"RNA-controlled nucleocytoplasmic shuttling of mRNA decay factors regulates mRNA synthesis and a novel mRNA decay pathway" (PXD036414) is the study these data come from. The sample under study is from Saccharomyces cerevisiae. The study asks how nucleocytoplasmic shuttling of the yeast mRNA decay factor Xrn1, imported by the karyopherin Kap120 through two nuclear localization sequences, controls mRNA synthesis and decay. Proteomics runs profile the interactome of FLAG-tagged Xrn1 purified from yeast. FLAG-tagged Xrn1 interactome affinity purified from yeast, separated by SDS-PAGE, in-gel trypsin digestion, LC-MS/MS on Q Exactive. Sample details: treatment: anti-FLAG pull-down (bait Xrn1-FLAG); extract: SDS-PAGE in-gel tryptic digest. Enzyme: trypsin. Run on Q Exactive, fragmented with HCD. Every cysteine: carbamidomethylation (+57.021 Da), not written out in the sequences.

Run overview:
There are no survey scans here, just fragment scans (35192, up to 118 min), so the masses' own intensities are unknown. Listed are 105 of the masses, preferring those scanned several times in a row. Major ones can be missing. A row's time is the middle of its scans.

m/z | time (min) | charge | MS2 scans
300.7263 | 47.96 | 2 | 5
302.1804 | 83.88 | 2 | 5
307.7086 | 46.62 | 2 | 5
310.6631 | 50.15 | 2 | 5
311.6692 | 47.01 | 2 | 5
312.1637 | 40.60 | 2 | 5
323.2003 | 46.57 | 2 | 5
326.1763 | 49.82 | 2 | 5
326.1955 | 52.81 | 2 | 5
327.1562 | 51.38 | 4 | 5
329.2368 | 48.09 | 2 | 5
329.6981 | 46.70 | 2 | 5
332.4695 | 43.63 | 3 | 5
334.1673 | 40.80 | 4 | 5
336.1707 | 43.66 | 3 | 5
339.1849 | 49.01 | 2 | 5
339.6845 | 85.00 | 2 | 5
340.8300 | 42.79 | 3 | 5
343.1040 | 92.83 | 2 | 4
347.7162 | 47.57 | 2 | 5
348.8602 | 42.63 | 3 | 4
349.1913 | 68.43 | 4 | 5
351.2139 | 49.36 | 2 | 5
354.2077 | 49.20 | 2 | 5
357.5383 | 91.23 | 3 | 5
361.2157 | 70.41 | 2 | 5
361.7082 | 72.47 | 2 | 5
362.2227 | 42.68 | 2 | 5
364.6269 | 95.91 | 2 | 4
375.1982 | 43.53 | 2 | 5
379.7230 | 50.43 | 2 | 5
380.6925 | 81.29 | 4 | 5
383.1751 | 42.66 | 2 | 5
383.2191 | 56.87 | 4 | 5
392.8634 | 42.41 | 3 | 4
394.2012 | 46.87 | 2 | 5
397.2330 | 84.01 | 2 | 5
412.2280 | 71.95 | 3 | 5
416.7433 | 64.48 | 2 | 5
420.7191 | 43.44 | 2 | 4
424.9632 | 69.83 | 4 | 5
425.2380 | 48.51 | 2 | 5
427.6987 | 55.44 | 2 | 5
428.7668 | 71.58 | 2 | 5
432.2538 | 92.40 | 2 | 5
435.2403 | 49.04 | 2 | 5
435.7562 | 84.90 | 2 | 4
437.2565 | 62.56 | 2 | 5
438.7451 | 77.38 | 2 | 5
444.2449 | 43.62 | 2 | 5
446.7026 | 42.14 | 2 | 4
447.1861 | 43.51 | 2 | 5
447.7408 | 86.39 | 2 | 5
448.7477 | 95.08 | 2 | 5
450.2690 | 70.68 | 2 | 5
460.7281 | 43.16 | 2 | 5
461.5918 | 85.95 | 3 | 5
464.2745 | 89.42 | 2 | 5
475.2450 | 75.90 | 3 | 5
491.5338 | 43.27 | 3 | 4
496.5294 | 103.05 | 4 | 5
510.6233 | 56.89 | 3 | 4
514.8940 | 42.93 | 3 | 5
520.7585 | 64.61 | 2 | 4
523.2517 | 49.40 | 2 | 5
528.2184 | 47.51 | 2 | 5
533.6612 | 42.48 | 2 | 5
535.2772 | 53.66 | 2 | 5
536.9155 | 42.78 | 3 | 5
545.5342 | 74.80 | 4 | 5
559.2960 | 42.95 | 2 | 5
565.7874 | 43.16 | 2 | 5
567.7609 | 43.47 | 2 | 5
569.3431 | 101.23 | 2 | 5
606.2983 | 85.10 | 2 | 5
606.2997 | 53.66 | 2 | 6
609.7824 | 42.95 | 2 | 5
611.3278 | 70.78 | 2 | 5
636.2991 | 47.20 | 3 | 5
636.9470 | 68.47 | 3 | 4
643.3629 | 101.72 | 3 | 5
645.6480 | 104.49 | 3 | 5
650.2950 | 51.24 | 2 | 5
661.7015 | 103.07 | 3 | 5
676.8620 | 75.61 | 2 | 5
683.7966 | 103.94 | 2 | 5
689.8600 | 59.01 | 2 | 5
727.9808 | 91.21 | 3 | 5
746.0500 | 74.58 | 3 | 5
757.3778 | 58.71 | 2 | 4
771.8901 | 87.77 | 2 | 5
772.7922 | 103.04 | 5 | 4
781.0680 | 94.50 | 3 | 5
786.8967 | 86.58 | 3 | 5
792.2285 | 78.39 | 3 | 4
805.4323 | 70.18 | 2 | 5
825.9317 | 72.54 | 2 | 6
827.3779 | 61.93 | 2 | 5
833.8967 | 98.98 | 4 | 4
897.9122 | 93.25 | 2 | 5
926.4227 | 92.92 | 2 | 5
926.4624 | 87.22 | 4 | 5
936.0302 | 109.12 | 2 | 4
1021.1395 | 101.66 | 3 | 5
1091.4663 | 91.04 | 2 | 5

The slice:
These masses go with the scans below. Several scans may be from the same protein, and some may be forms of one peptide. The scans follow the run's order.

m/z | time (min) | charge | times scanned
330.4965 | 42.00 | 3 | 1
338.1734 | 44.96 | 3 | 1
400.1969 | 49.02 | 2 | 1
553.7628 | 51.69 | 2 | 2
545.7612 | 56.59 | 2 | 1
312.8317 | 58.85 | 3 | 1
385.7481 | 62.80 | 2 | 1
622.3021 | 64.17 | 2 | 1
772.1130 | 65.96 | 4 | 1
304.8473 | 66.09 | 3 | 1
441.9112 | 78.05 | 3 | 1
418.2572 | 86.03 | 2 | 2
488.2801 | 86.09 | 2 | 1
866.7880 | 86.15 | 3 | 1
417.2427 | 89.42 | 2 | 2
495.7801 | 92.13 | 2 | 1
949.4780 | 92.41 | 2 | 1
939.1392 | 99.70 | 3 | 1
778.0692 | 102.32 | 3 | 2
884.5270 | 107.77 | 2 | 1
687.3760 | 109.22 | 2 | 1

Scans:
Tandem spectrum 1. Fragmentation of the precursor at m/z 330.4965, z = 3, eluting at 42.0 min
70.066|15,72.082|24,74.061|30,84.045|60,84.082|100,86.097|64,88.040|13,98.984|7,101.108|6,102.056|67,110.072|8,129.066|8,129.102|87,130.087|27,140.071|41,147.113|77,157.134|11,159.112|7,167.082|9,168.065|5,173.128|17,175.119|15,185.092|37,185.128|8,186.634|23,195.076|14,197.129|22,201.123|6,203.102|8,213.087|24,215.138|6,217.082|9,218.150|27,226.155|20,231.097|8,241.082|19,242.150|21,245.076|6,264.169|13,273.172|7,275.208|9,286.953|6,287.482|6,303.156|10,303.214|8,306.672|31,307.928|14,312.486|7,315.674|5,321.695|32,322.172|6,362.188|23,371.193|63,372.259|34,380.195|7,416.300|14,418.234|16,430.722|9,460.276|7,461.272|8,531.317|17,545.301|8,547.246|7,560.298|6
Fragment ions: imm K-NH3 84.082, y1-H2O 129.102, y1 147.113, a1 102.056, y6-H2O 2+ 371.193, imm E-H2O 84.045, y3 372.259, y5-H2O 2+ 306.672, y1 2+ 74.061, y1-NH3 130.087, b2-H2O 213.087, y3 2+ 186.634, y4-H2O 2+ 242.150, imm P 70.066, y7 2+ 430.722, y2 275.208, b2 231.097, a2 203.102, y6 2+ 380.195, y7 3+ 287.482, imm K 101.108, y5 2+ 315.674
Best candidate: ETEEEPKK, 90%
From: H/ACA ribonucleoprotein complex subunit CBF5 (CBF5, P33322)

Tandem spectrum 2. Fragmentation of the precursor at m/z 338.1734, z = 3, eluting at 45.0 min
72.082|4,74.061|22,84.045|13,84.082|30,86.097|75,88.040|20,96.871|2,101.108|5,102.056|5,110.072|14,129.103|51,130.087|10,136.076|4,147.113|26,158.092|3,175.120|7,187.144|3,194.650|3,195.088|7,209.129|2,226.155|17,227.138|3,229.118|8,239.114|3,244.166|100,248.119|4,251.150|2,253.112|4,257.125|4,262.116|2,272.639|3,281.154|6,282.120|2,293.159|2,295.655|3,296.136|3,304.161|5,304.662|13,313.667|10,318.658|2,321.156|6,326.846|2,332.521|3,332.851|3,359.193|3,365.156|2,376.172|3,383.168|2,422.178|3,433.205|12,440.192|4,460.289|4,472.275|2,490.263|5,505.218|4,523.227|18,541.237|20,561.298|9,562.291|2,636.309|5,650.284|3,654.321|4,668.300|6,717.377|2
Fragment ions: y2 244.166, imm L/I 86.097, y1-H2O 129.103, imm K-NH3 84.082, y1 147.113, y1 2+ 74.061, b6 541.237, imm D 88.040, b6-H2O 523.227, y2-H2O 226.155, imm H 110.072, y1-NH3 130.087, internal-LD 229.118, internal-GH 195.088, b7-H2O 636.309, imm K 101.108, b7 654.321, b5 440.192, b5-H2O 422.178, y2-NH3 227.138, b3 296.136, b8-H2O 2+ 376.172, y3 359.193, y4 472.275, b4-H2O 365.156, b6-H2O 2+ 262.116, b4 383.168, b7-H2O 2+ 318.658, y7 717.377, internal-GHS 282.120
Best candidate: TGHSGTLDPK, 99%
From: H/ACA ribonucleoprotein complex subunit CBF5 (CBF5, P33322)

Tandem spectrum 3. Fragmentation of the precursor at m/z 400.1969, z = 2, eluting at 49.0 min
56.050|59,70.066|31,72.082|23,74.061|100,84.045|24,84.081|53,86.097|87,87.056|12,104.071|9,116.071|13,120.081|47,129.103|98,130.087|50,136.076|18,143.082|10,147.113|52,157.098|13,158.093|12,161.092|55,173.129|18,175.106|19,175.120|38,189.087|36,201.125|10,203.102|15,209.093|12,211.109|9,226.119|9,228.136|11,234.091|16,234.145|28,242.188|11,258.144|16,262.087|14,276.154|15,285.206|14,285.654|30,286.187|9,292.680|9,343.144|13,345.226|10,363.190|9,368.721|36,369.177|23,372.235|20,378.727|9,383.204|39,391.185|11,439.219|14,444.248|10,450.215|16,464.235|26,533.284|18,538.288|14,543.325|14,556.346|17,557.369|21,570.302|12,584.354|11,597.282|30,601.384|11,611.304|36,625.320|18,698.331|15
Fragment ions: a1 74.061, y1-H2O 129.103, a2 161.092, imm K-NH3 84.081, y1 147.113, y1-NH3 130.087, imm F 120.081, y5 611.304, b2 189.087, y2 234.145, y4 464.235, imm E-H2O 84.045, y6 698.331, y3 363.190
Best candidate: TSFTESK, 99%
From: Dolichyl-diphosphooligosaccharide--protein glycosyltransferase subunit WBP1 (WBP1, P33767)

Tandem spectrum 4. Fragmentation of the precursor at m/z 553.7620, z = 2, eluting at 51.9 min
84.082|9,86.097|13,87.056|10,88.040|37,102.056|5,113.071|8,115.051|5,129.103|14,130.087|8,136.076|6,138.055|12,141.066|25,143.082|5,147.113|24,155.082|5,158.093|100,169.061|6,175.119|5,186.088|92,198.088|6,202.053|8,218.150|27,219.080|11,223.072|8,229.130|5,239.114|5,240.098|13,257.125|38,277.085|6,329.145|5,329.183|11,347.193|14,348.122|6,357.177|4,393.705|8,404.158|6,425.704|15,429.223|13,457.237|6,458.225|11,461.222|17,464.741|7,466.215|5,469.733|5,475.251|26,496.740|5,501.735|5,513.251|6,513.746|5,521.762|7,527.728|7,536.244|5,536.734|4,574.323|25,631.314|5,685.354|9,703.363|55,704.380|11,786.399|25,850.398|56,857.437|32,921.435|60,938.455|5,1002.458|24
Fragment ions: a2 158.093, b2 186.088, y8 921.435, y7 850.398, y6 703.363, b3 257.125, y8-CH4SO 857.437, y2 218.150, y4 475.251, y5 574.323, y7-CH4SO 786.399, y1 147.113, y8 2+ 461.222, y7 2+ 425.704, y1-H2O 129.103, y3 347.193, y8-CH4SO 2+ 429.223, b3-NH3 240.098, internal-AM(ox) 219.080, y3-H2O 329.183, y4-NH3 458.225, a1 87.056, imm K-NH3 84.082, y6-H2O 685.354, y7-CH4SO 2+ 393.705, y1-NH3 130.087, parent-CH4SO 2+ 521.762, y9-CH4SO 2+ 464.741, internal-AM(ox)E 348.122, internal-M(ox)E 277.085, b4 404.158, b2-NH3 169.061, y4-H2O 457.237, y9 2+ 496.740, a3 229.130, internal-QEA 329.145, b3-H2O 239.114, internal-AA 143.082, imm E 102.056, internal-EVQ 357.177
Best candidate: NAAM(ox)EVQEAK, 99%
From: Protein SDA1 (SDA1, P53313)

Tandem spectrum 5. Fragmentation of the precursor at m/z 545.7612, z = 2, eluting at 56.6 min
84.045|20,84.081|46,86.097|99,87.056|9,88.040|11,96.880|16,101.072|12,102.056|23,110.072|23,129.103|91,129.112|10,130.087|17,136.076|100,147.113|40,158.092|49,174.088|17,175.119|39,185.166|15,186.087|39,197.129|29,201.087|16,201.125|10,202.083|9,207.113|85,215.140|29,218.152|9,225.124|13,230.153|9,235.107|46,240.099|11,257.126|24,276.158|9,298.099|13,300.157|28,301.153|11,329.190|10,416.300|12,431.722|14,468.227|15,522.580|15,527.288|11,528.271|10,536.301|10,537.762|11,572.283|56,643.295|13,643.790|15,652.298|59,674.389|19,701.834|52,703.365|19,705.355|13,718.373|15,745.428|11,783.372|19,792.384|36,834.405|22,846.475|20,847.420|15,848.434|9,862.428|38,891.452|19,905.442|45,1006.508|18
Compared with scan 4, the neutral mass is about 16.00 Da lighter. Shared peaks include scan 4's b2, b3, y1, y2 and y6. Moved by the same mass: that scan's y7 to 834.405, y8 to 905.442.
Fragment ions: y1-H2O 129.103, a2 158.092, imm K-NH3 84.081, y8 905.442, y1 147.113, b2 186.087, b3 257.126, imm E 102.056, y7 834.405, imm E-H2O 84.045, y6 703.365, y1-NH3 130.087, imm Q 101.072, b3-NH3 240.099, y2-NH3 201.125, a1 87.056, y2 218.152
Best candidate: NAAMEVQEAK, 90%
From: Protein SDA1 (SDA1, P53313)
Probably co-isolated: AYVCHCTAEEIKR (3+), giving y1 175.119, b2 235.107, y3 416.300, y5 674.389, y6 745.428, y7 846.475, y8 1006.508

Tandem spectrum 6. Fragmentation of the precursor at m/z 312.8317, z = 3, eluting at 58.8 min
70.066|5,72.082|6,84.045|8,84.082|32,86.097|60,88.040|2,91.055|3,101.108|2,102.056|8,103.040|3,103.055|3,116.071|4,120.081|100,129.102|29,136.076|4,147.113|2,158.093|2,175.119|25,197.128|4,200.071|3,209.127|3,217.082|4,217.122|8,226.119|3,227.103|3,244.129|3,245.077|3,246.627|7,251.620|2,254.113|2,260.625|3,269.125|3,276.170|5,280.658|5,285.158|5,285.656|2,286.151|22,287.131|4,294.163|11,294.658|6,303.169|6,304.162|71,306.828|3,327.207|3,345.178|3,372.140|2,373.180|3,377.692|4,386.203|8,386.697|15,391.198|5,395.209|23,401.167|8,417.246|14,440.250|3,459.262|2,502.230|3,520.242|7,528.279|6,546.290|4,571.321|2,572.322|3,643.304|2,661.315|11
Fragment ions: imm F 120.081, y2 304.162, imm L/I 86.097, imm K-NH3 84.082, y1 175.119, y6 2+ 395.209, y2-H2O 286.151, y6-NH3 2+ 386.697, y3 417.246, y5 661.315, imm E 102.056, imm E-H2O 84.045, y6-H2O 2+ 386.203, b4 520.242, y4-H2O 528.279, b3 391.198, b2 276.170, internal-DE-CO 217.082, y4 546.290, b4-H2O 502.230, internal-KD 244.129, b4 2+ 260.625, internal-DE 245.077, y3 2+ 209.127, parent-H2O 3+ 306.828, y1-NH3 158.093, imm D 88.040, b4-H2O 2+ 251.620, imm K 101.108, y5-H2O 643.304
Best candidate: FKDELER, 99%
From: Eukaryotic translation initiation factor 2 subunit gamma (GCD11, P32481)

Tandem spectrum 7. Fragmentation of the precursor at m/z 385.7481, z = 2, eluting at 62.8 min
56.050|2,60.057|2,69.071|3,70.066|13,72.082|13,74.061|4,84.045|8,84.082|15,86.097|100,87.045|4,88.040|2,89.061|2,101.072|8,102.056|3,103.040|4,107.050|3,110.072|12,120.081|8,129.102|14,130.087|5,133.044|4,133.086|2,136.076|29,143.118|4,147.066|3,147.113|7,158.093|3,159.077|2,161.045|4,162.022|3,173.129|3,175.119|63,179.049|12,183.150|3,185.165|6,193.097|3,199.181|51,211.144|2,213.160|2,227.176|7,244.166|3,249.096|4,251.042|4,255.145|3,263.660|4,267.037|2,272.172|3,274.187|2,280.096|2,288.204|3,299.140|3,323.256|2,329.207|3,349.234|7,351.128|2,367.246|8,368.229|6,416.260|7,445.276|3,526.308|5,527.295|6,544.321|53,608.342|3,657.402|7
Fragment ions: imm L/I 86.097, imm K-NH3 84.082, y1-H2O 129.102, imm P 70.066, imm V 72.082, b3 367.246, y1 147.113, b3-H2O 349.234, y6 657.402, y1-NH3 130.087, y6 2+ 329.207, a2 183.150, b2 211.144
Best candidate: IPRSVAK, 70%
From: Glutamine synthetase (GLN1, P32288), if the peptide is right

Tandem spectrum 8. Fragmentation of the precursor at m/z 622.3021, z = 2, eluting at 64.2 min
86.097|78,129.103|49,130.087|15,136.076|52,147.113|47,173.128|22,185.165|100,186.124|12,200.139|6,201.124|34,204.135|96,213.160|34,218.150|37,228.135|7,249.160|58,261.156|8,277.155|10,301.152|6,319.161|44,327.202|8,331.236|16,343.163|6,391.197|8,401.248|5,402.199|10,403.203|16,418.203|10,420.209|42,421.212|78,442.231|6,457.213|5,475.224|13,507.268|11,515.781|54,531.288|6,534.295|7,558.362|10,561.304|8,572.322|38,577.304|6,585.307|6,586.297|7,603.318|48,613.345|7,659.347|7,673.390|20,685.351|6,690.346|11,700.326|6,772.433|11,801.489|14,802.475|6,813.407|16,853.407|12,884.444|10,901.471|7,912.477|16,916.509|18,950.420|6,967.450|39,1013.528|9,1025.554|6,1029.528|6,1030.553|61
Fragment ions: imm L/I 86.097, a2 249.160, imm Y 136.076, y1-H2O 129.103, y1 147.113, y8 967.450, y1-NH3 130.087, y8-H2O 2+ 475.224, y7 853.407, y6 690.346, y7-H2O 2+ 418.203, b2 277.155, y2 261.156, y5 561.304, b3 391.197, internal-SNV 301.152, y8-NH3 950.420
Best candidate: YINYESNVNK, 99%
From: U3 small nucleolar RNA-associated protein 6 (UTP6, Q02354)

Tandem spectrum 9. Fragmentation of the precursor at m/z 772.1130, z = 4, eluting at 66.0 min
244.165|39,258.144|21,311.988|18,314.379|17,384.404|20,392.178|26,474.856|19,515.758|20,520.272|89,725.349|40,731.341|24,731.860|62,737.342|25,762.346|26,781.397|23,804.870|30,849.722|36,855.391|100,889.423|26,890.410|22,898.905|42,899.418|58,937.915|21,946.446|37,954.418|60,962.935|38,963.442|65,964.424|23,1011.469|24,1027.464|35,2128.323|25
Fragment ions: y15 2+ 855.391, b4 520.272, y17 2+ isotope 963.442, y17-NH3 2+ 954.418, y16 2+ 898.905, y2 244.165, y17 2+ 962.935, y18 2+ 1027.464, y14 2+ 804.870, b2 258.144, b9 2+ 515.758
Best candidate: KEYVPLDNAEQSTSSSQETKETEEEPK as its M+2 isotope, 90%
From: H/ACA ribonucleoprotein complex subunit CBF5 (CBF5, P33322)

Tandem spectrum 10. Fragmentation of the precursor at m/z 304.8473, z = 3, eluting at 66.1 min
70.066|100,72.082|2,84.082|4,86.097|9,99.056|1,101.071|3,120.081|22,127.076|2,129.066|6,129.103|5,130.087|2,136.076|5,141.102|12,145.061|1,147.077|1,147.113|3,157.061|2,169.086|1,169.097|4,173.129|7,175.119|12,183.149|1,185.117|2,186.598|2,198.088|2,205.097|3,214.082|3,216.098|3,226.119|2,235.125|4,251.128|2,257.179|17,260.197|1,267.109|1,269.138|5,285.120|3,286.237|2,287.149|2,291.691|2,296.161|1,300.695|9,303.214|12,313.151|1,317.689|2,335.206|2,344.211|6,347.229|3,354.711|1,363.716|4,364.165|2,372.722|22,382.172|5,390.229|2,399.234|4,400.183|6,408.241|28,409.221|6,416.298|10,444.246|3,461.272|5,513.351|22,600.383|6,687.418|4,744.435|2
Fragment ions: imm P 70.066, y8 2+ 408.241, y4 513.351, y7 2+ 372.722, y4 2+ 257.179, a2 141.102, y1 175.119, y2 303.214, y3 416.298, imm L/I 86.097, y5 2+ 300.695, internal-AG 129.066, y6 2+ 344.211, y5 600.383, b5 400.183, b5-H2O 382.172, imm K-NH3 84.082, b2 169.097, y8-H2O 2+ 399.234, y6 687.418, y7-H2O 2+ 363.716, internal-AGS 216.098, internal-AG-CO 101.071, y5-H2O 2+ 291.691, y6-H2O 2+ 335.206, internal-AGS-H2O 198.088, y7 744.435, b3 226.119, internal-GS 145.061, b4 313.151
Best candidate: PAGSSPLKR, 99%
From: H/ACA ribonucleoprotein complex subunit CBF5 (CBF5, P33322)

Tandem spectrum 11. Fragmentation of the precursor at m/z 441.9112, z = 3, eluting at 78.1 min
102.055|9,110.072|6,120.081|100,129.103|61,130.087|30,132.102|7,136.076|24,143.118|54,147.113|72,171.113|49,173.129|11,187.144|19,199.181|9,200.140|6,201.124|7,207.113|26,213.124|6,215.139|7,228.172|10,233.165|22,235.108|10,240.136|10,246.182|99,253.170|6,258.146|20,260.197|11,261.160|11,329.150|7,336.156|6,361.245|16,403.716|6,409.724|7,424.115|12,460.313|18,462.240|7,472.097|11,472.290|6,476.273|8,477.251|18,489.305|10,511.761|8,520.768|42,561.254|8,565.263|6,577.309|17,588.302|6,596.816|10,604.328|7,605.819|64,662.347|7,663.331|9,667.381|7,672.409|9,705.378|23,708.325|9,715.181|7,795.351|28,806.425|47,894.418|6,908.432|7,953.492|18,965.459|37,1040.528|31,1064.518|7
Fragment ions: imm F 120.081, y2 246.182, y1 147.113, y11 2+ 605.819, y1-H2O 129.103, a2 143.118, b2 171.113, y7 806.425, y9 2+ 520.768, y9 1040.528, y1-NH3 130.087, internal-SF-CO 207.113, y6 705.378, internal-GLS 258.146, y8 2+ 477.251, y8 953.492, y10 2+ 577.309, internal-LS-CO 173.129, internal-SF 235.108, y4 489.305, y11-H2O 2+ 596.816, y2-H2O 228.172, internal-GLS-H2O 240.136, y9-H2O 2+ 511.761, internal-LS 201.124, y5 604.328, y7 2+ 403.716, internal-SFT 336.156
Best candidate: IGLSFTTDKDVK, 99%
From: Dolichyl-diphosphooligosaccharide--protein glycosyltransferase subunit WBP1 (WBP1, P33767)

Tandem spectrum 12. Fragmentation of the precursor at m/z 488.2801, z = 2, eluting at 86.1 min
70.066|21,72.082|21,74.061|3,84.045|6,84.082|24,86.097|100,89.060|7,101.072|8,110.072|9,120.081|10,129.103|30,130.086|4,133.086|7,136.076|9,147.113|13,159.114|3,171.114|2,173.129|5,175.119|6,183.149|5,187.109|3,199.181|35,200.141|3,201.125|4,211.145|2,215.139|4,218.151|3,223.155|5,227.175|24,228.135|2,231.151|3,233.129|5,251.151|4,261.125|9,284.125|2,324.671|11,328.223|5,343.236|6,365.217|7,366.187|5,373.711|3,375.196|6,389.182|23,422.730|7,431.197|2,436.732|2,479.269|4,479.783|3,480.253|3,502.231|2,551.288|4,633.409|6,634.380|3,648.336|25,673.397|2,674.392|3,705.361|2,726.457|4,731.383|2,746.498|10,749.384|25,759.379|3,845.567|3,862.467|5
Fragment ions: imm L/I 86.097, a2 199.181, y1-H2O 129.103, y6 648.336, y7 749.384, imm K-NH3 84.082, b2 227.175, imm P 70.066, y1 147.113, y6 2+ 324.671, imm F 120.081, y8-H2O 2+ 422.730, y3 365.217, y7 2+ 375.196, y8 862.467, b3 328.223, y7-H2O 2+ 366.187, internal-LT 215.139, y5 551.288, y1-NH3 130.086, parent-H2O 2+ 479.269, y2-NH3 201.125, imm T 74.061, y2 218.151, y2-H2O 200.141, internal-PADFA 502.231, internal-PAD 284.125
Best candidate: ILTPADFAK, 99%
From: Protein SDA1 (SDA1, P53313)

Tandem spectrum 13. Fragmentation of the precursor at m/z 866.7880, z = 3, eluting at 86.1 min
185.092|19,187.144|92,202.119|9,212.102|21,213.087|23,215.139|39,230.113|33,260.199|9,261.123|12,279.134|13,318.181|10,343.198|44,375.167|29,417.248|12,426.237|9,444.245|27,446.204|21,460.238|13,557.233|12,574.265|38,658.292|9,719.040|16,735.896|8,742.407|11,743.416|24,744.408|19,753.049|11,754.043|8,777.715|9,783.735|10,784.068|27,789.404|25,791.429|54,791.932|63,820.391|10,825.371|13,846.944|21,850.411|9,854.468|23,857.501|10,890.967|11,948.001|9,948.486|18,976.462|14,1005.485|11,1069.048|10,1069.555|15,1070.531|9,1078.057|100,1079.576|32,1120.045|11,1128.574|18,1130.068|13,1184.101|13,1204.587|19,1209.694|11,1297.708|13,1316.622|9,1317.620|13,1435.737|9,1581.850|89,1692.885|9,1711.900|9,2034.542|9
Fragment ions: y19 2+ 1078.057, a2 187.144, y14 1581.850, y14 2+ isotope 791.932, y14 2+ 791.429, b3 343.198, b2 215.139, internal-PYNAQ 574.265, internal-QT 230.113, y9-NH3 1079.576, internal-PYN 375.167, b4 444.245, y7 854.468, internal-QT-H2O 212.102, internal-PYNA 446.204, y15-NH3 2+ 846.944, y20 2+ 1128.574, y19-NH3 2+ 1069.555, y21-NH3 2+ 1184.101, internal-PY 261.123, y10 1209.694, y16 2+ 890.967, y19-H2O 2+ 1069.048, y17 2+ 948.001, internal-QT-CO 202.119, y2 260.199, b4-H2O 426.237, y15-NH3 1692.885
Best candidate: TLQTPYNAQPTSSLEIHTEQVIK, 90%
From: EH domain-containing and endocytosis protein 1 (EDE1, P34216)

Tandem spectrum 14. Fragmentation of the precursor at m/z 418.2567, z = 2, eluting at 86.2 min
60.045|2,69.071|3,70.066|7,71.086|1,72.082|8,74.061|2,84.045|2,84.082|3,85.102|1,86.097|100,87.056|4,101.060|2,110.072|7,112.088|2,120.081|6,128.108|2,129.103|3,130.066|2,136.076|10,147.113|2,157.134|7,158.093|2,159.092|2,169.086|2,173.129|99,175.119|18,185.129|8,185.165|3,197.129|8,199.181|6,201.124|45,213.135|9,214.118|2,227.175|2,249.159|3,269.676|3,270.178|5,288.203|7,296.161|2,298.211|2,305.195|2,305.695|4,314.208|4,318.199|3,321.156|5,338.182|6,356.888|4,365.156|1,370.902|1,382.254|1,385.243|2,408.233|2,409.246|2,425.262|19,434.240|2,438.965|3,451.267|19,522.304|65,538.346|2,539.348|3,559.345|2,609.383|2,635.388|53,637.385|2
Fragment ions: imm L/I 86.097, a2 173.129, y4 522.304, y5 635.388, b2 201.124, y3 451.267, y1 175.119, imm Y 136.076, internal-IA 185.129, internal-IA-CO 157.134, y2 338.182, internal-LI-CO 199.181, y2-NH3 321.156, b3 314.208, y5 2+ 318.199, internal-LIA 298.211, a1 60.045, y1-NH3 158.093, y3-NH3 434.240, internal-LI 227.175, imm R-NH3 112.088, b4 385.243, parent-H2O 2+ 409.246
Best candidate: SLIALYR, 98%
From: Protein SDA1 (SDA1, P53313)

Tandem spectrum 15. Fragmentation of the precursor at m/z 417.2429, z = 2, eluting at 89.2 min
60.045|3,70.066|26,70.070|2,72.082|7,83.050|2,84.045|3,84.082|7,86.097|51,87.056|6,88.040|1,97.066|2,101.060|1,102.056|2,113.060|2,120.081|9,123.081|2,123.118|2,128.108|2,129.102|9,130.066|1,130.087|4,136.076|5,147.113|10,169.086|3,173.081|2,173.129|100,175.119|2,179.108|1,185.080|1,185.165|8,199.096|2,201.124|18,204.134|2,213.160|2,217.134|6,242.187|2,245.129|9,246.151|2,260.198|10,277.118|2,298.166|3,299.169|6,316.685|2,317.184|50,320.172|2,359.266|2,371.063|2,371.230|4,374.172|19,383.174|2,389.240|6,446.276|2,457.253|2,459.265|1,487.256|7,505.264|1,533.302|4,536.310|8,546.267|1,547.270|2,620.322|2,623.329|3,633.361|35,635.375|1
Fragment ions: a2 173.129, imm L/I 86.097, y5 2+ 317.184, y5 633.361, imm P 70.066, internal-PFE 374.172, b2 201.124, y2 260.198, y1 147.113, y1-H2O 129.102, imm F 120.081, internal-PF 245.129, y4 536.310, internal-LPFE 487.256, imm K-NH3 84.082, y3 389.240, internal-PF-CO 217.134, y3-H2O 371.230, y1-NH3 130.087, a1 60.045, imm E-H2O 84.045, y2-H2O 242.187, internal-FE 277.118, imm E 102.056
Best candidate: SLPFELK, 98%
From: Protein SDA1 (SDA1, P53313)

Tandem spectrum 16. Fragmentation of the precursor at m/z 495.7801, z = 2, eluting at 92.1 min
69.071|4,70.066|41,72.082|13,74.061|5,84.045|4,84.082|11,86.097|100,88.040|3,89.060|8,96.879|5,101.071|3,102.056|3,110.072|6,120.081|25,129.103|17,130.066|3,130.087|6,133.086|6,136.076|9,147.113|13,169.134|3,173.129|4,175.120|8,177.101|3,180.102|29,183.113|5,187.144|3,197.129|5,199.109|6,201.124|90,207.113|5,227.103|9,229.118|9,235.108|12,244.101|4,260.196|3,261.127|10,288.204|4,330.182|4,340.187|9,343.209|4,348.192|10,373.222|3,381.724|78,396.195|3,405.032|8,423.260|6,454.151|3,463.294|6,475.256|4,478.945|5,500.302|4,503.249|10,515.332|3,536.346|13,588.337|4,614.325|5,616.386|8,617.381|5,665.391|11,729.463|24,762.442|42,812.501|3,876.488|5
Fragment ions: imm L/I 86.097, a2 201.124, y6 2+ 381.724, y6 762.442, imm P 70.066, y1-H2O 129.103, y1 147.113, y4 536.346, y5 665.391, imm K-NH3 84.082, internal-PELY 503.249, internal-LPE 340.187, internal-PE 227.103, b2 229.118, imm Y 136.076, y3 423.260, internal-PE-CO 199.109, y1-NH3 130.087, imm E-H2O 84.045, imm E 102.056, y2 260.196, a1 88.040
Best candidate: DLPELYLK, 99%
From: U3 small nucleolar RNA-associated protein 6 (UTP6, Q02354)

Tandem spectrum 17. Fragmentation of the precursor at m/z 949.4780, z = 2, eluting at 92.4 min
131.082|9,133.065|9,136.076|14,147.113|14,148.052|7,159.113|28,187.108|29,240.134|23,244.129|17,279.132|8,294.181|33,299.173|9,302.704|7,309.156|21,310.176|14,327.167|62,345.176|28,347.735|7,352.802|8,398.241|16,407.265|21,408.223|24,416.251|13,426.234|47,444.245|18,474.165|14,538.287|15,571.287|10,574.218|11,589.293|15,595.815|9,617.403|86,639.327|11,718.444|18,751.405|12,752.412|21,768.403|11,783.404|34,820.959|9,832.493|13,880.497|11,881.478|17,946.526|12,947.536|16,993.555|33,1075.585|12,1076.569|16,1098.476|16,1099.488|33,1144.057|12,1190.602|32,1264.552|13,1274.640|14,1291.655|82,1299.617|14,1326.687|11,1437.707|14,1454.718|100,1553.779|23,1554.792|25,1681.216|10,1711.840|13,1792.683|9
Fragment ions: y12 1454.718, y5 617.403, y11 1291.655, b4-H2O 327.167, b5-H2O 426.234, y2 294.181, y10 1190.602, b2 187.108, a2 159.113, b4 345.176, y13 isotope 1554.792, y13 1553.779, y3 407.265, y6 718.444, b5 444.245, b3 244.129, y9 2+ 538.287, b6-H2O 589.293, imm Y 136.076, y11-NH3 1274.640, y1 147.113, y7 832.493, a5 416.251, y15 1711.840, y8 946.526, y9 1075.585
Best candidate: SVGTVYTDENNTPILFK, 99%
From: Translation machinery-associated protein 64 (TMA64, Q04600)

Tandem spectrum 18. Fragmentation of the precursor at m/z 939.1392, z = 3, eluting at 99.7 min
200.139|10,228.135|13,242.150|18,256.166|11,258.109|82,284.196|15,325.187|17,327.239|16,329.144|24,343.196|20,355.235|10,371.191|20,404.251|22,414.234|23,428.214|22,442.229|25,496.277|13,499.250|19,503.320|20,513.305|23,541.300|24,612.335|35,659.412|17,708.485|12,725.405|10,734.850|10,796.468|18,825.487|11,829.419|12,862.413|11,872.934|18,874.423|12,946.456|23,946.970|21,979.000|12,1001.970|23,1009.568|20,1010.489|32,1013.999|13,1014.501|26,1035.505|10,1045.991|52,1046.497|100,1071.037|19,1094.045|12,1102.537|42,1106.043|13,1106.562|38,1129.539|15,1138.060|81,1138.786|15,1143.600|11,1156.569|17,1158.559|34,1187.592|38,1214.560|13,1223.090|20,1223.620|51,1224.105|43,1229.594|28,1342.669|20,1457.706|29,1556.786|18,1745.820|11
Fragment ions: y20 2+ isotope 1046.497, b3 258.109, y22 2+ 1138.060, y20 2+ 1045.991, y21 2+ 1102.537, y23 2+ 1187.592, b7 612.335, b12 1158.559, y19 2+ 1010.489, y14 1457.706, y12 1229.594, y20-CH4SO 2+ isotope 1014.501, b5 442.229, b6 541.300, a5 414.234, y19-NH3 2+ 1001.970, y18 2+ 946.456, a6 513.305, y4 404.251, b4 371.191, y24 2+ 1223.090, a4 343.196, y13 1342.669, y5 503.320, b9 796.468, y15 1556.786, internal-AVA 242.150, y17 2+ 872.934, y7 659.412, internal-IAV 284.196, y22-NH3 2+ 1129.539, y20-CH4SO 2+ 1013.999, y21-NH3 2+ 1094.045, y16 2+ 829.419, internal-AIA 256.166, internal-AIAV 355.235, b8 725.405
Best candidate: GEAIAVAIAQM(ox)STVDLASCDHGVVASVK, 99%
From: H/ACA ribonucleoprotein complex subunit CBF5 (CBF5, P33322)

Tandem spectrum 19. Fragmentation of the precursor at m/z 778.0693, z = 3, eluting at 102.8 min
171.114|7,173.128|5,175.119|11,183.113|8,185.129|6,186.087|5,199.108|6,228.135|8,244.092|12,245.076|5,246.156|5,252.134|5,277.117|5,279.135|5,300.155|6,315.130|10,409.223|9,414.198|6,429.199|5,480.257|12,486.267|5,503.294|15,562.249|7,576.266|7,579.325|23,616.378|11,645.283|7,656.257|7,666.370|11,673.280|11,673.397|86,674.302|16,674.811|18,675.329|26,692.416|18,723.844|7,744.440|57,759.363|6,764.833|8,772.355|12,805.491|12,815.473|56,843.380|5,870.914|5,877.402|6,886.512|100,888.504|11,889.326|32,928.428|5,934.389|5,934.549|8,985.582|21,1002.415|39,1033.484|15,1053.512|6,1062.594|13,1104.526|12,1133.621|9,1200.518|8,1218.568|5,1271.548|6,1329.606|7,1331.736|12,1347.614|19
Fragment ions: y9 886.512, y6 673.397, y7 744.440, y8 815.473, b6 675.329, y10 985.582, b13 1347.614, b10 1033.484, y4 503.294, internal-NE 244.092, b11 1104.526, y1 175.119, y5 616.378, internal-ANE 315.130, internal-IN 228.135, internal-VA 171.114, b5 576.266, b13-H2O 1329.606, b2 185.129, b3 300.155, b8 877.402, internal-VANE 414.198, b4 429.199, internal-DE 245.076, y4-NH3 486.267, internal-EF 277.117, internal-AN 186.087, b12 1218.568
Best candidate: IADEFVSDGVANEVAAAGINTIR, 90%
From: Protein SDA1 (SDA1, P53313)

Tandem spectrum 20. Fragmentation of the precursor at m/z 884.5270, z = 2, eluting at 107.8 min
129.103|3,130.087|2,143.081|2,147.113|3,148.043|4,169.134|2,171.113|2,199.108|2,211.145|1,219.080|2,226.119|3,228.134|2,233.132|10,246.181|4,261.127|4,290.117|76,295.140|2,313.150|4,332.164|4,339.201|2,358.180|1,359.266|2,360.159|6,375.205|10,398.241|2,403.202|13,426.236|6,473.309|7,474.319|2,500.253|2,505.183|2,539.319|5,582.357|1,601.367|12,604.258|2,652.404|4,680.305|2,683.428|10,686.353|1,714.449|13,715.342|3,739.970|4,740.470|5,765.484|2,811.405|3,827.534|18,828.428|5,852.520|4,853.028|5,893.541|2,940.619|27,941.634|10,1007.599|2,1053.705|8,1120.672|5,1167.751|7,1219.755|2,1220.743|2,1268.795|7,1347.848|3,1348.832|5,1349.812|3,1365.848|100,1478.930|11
Fragment ions: y12 1365.848, b3 290.117, y8 940.619, y7 827.534, y6 714.449, b4 403.202, y5 601.367, y13 1478.930, internal-M(ox)L-CO 233.132, a4 375.205, y12 2+ 683.428, y9 1053.705, y10 1167.751, y4 473.309, y11 1268.795, internal-LPTN 426.236, internal-PTNII 539.319, y12-NH3 1348.832, parent-CH4SO 2+ isotope 853.028, b8 828.428, y13 2+ isotope 740.470, internal-M(ox)L 261.127, y2 246.181, y13 2+ 739.970, internal-PTNIIL 652.404, internal-AM(ox)L 332.164, internal-PTN 313.150, parent-CH4SO 2+ 852.520, y1 147.113, b3-CH4SO 226.119, y1-H2O 129.103, b7 715.342, b8-NH3 811.405, y12-H2O 1347.848, internal-AM(ox) 219.080, y1-NH3 130.087, b2 143.081, b5 500.253, b4-CH4SO 339.201, y3 359.266, internal-NI 228.134, internal-PT-CO 171.113, internal-PT 199.108, internal-PTN-H2O 295.140, internal-LP 211.145, internal-M(ox)LP 358.180
Best candidate: AAM(ox)LPTNIILLQNLVK, 99%
From: Protein SDA1 (SDA1, P53313)

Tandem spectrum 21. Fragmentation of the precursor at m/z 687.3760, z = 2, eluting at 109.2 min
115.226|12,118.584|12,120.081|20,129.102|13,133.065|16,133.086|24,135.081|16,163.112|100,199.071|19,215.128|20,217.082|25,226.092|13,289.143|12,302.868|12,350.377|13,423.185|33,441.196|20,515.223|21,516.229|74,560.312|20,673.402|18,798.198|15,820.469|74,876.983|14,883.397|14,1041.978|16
Fragment ions: y7 820.469, b4-H2O 423.185, imm F 120.081, y5 560.312, b4 441.196, y6 673.402
Best candidate: (pyro)-QLSEIFINAISR, 90%
From: SWI5-dependent HO expression protein 4 (SHE4, P51534)

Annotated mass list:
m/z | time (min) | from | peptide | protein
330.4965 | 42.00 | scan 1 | ETEEEPKK | CBF5
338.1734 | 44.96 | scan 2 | TGHSGTLDPK | CBF5
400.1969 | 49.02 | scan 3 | TSFTESK | WBP1
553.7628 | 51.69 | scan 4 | NAAM(ox)EVQEAK | SDA1
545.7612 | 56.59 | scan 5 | NAAMEVQEAK | SDA1
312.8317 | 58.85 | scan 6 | FKDELER | GCD11
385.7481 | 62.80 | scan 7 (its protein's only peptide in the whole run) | IPRSVAK (uncertain) | GLN1, if the peptide is right (rests on one peptide)
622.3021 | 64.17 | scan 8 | YINYESNVNK | UTP6
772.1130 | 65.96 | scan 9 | KEYVPLDNAEQSTSSSQETKETEEEPK as its M+2 isotope | CBF5
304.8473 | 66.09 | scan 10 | PAGSSPLKR | CBF5
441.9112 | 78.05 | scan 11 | IGLSFTTDKDVK | WBP1
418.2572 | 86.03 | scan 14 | SLIALYR | SDA1
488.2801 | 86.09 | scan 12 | ILTPADFAK | SDA1
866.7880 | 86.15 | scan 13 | TLQTPYNAQPTSSLEIHTEQVIK | EDE1
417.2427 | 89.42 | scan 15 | SLPFELK | SDA1
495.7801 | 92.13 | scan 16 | DLPELYLK | UTP6
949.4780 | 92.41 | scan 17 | SVGTVYTDENNTPILFK | TMA64
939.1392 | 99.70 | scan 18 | GEAIAVAIAQM(ox)STVDLASCDHGVVASVK | CBF5
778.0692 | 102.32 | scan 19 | IADEFVSDGVANEVAAAGINTIR | SDA1
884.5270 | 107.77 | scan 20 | AAM(ox)LPTNIILLQNLVK | SDA1
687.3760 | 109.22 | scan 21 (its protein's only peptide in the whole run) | (pyro)-QLSEIFINAISR | SHE4 (rests on one peptide)

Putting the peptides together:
- Scans 1, 2, 9, 10 and 18: 5 peptides of H/ACA ribonucleoprotein complex subunit CBF5 (CBF5, P33322). These scans cover residues 43-51, 88-97, 310-337 and 384-411 of its 483 residues.
- Scans 3 and 11: 2 peptides of Dolichyl-diphosphooligosaccharide--protein glycosyltransferase subunit WBP1 (WBP1, P33767). These scans cover residues 197-203 and 362-373 of its 430 residues.
- Scans 4, 5, 12, 14, 15, 19 and 20: 6 peptides of Protein SDA1 (SDA1, P53313). These scans cover residues 7-22, 122-128, 427-449, 484-490, 505-514 and 641-649 of its 767 residues.
- Scans 8 and 16: 2 peptides of U3 small nucleolar RNA-associated protein 6 (UTP6, Q02354). These scans cover residues 56-65 and 354-361 of its 440 residues.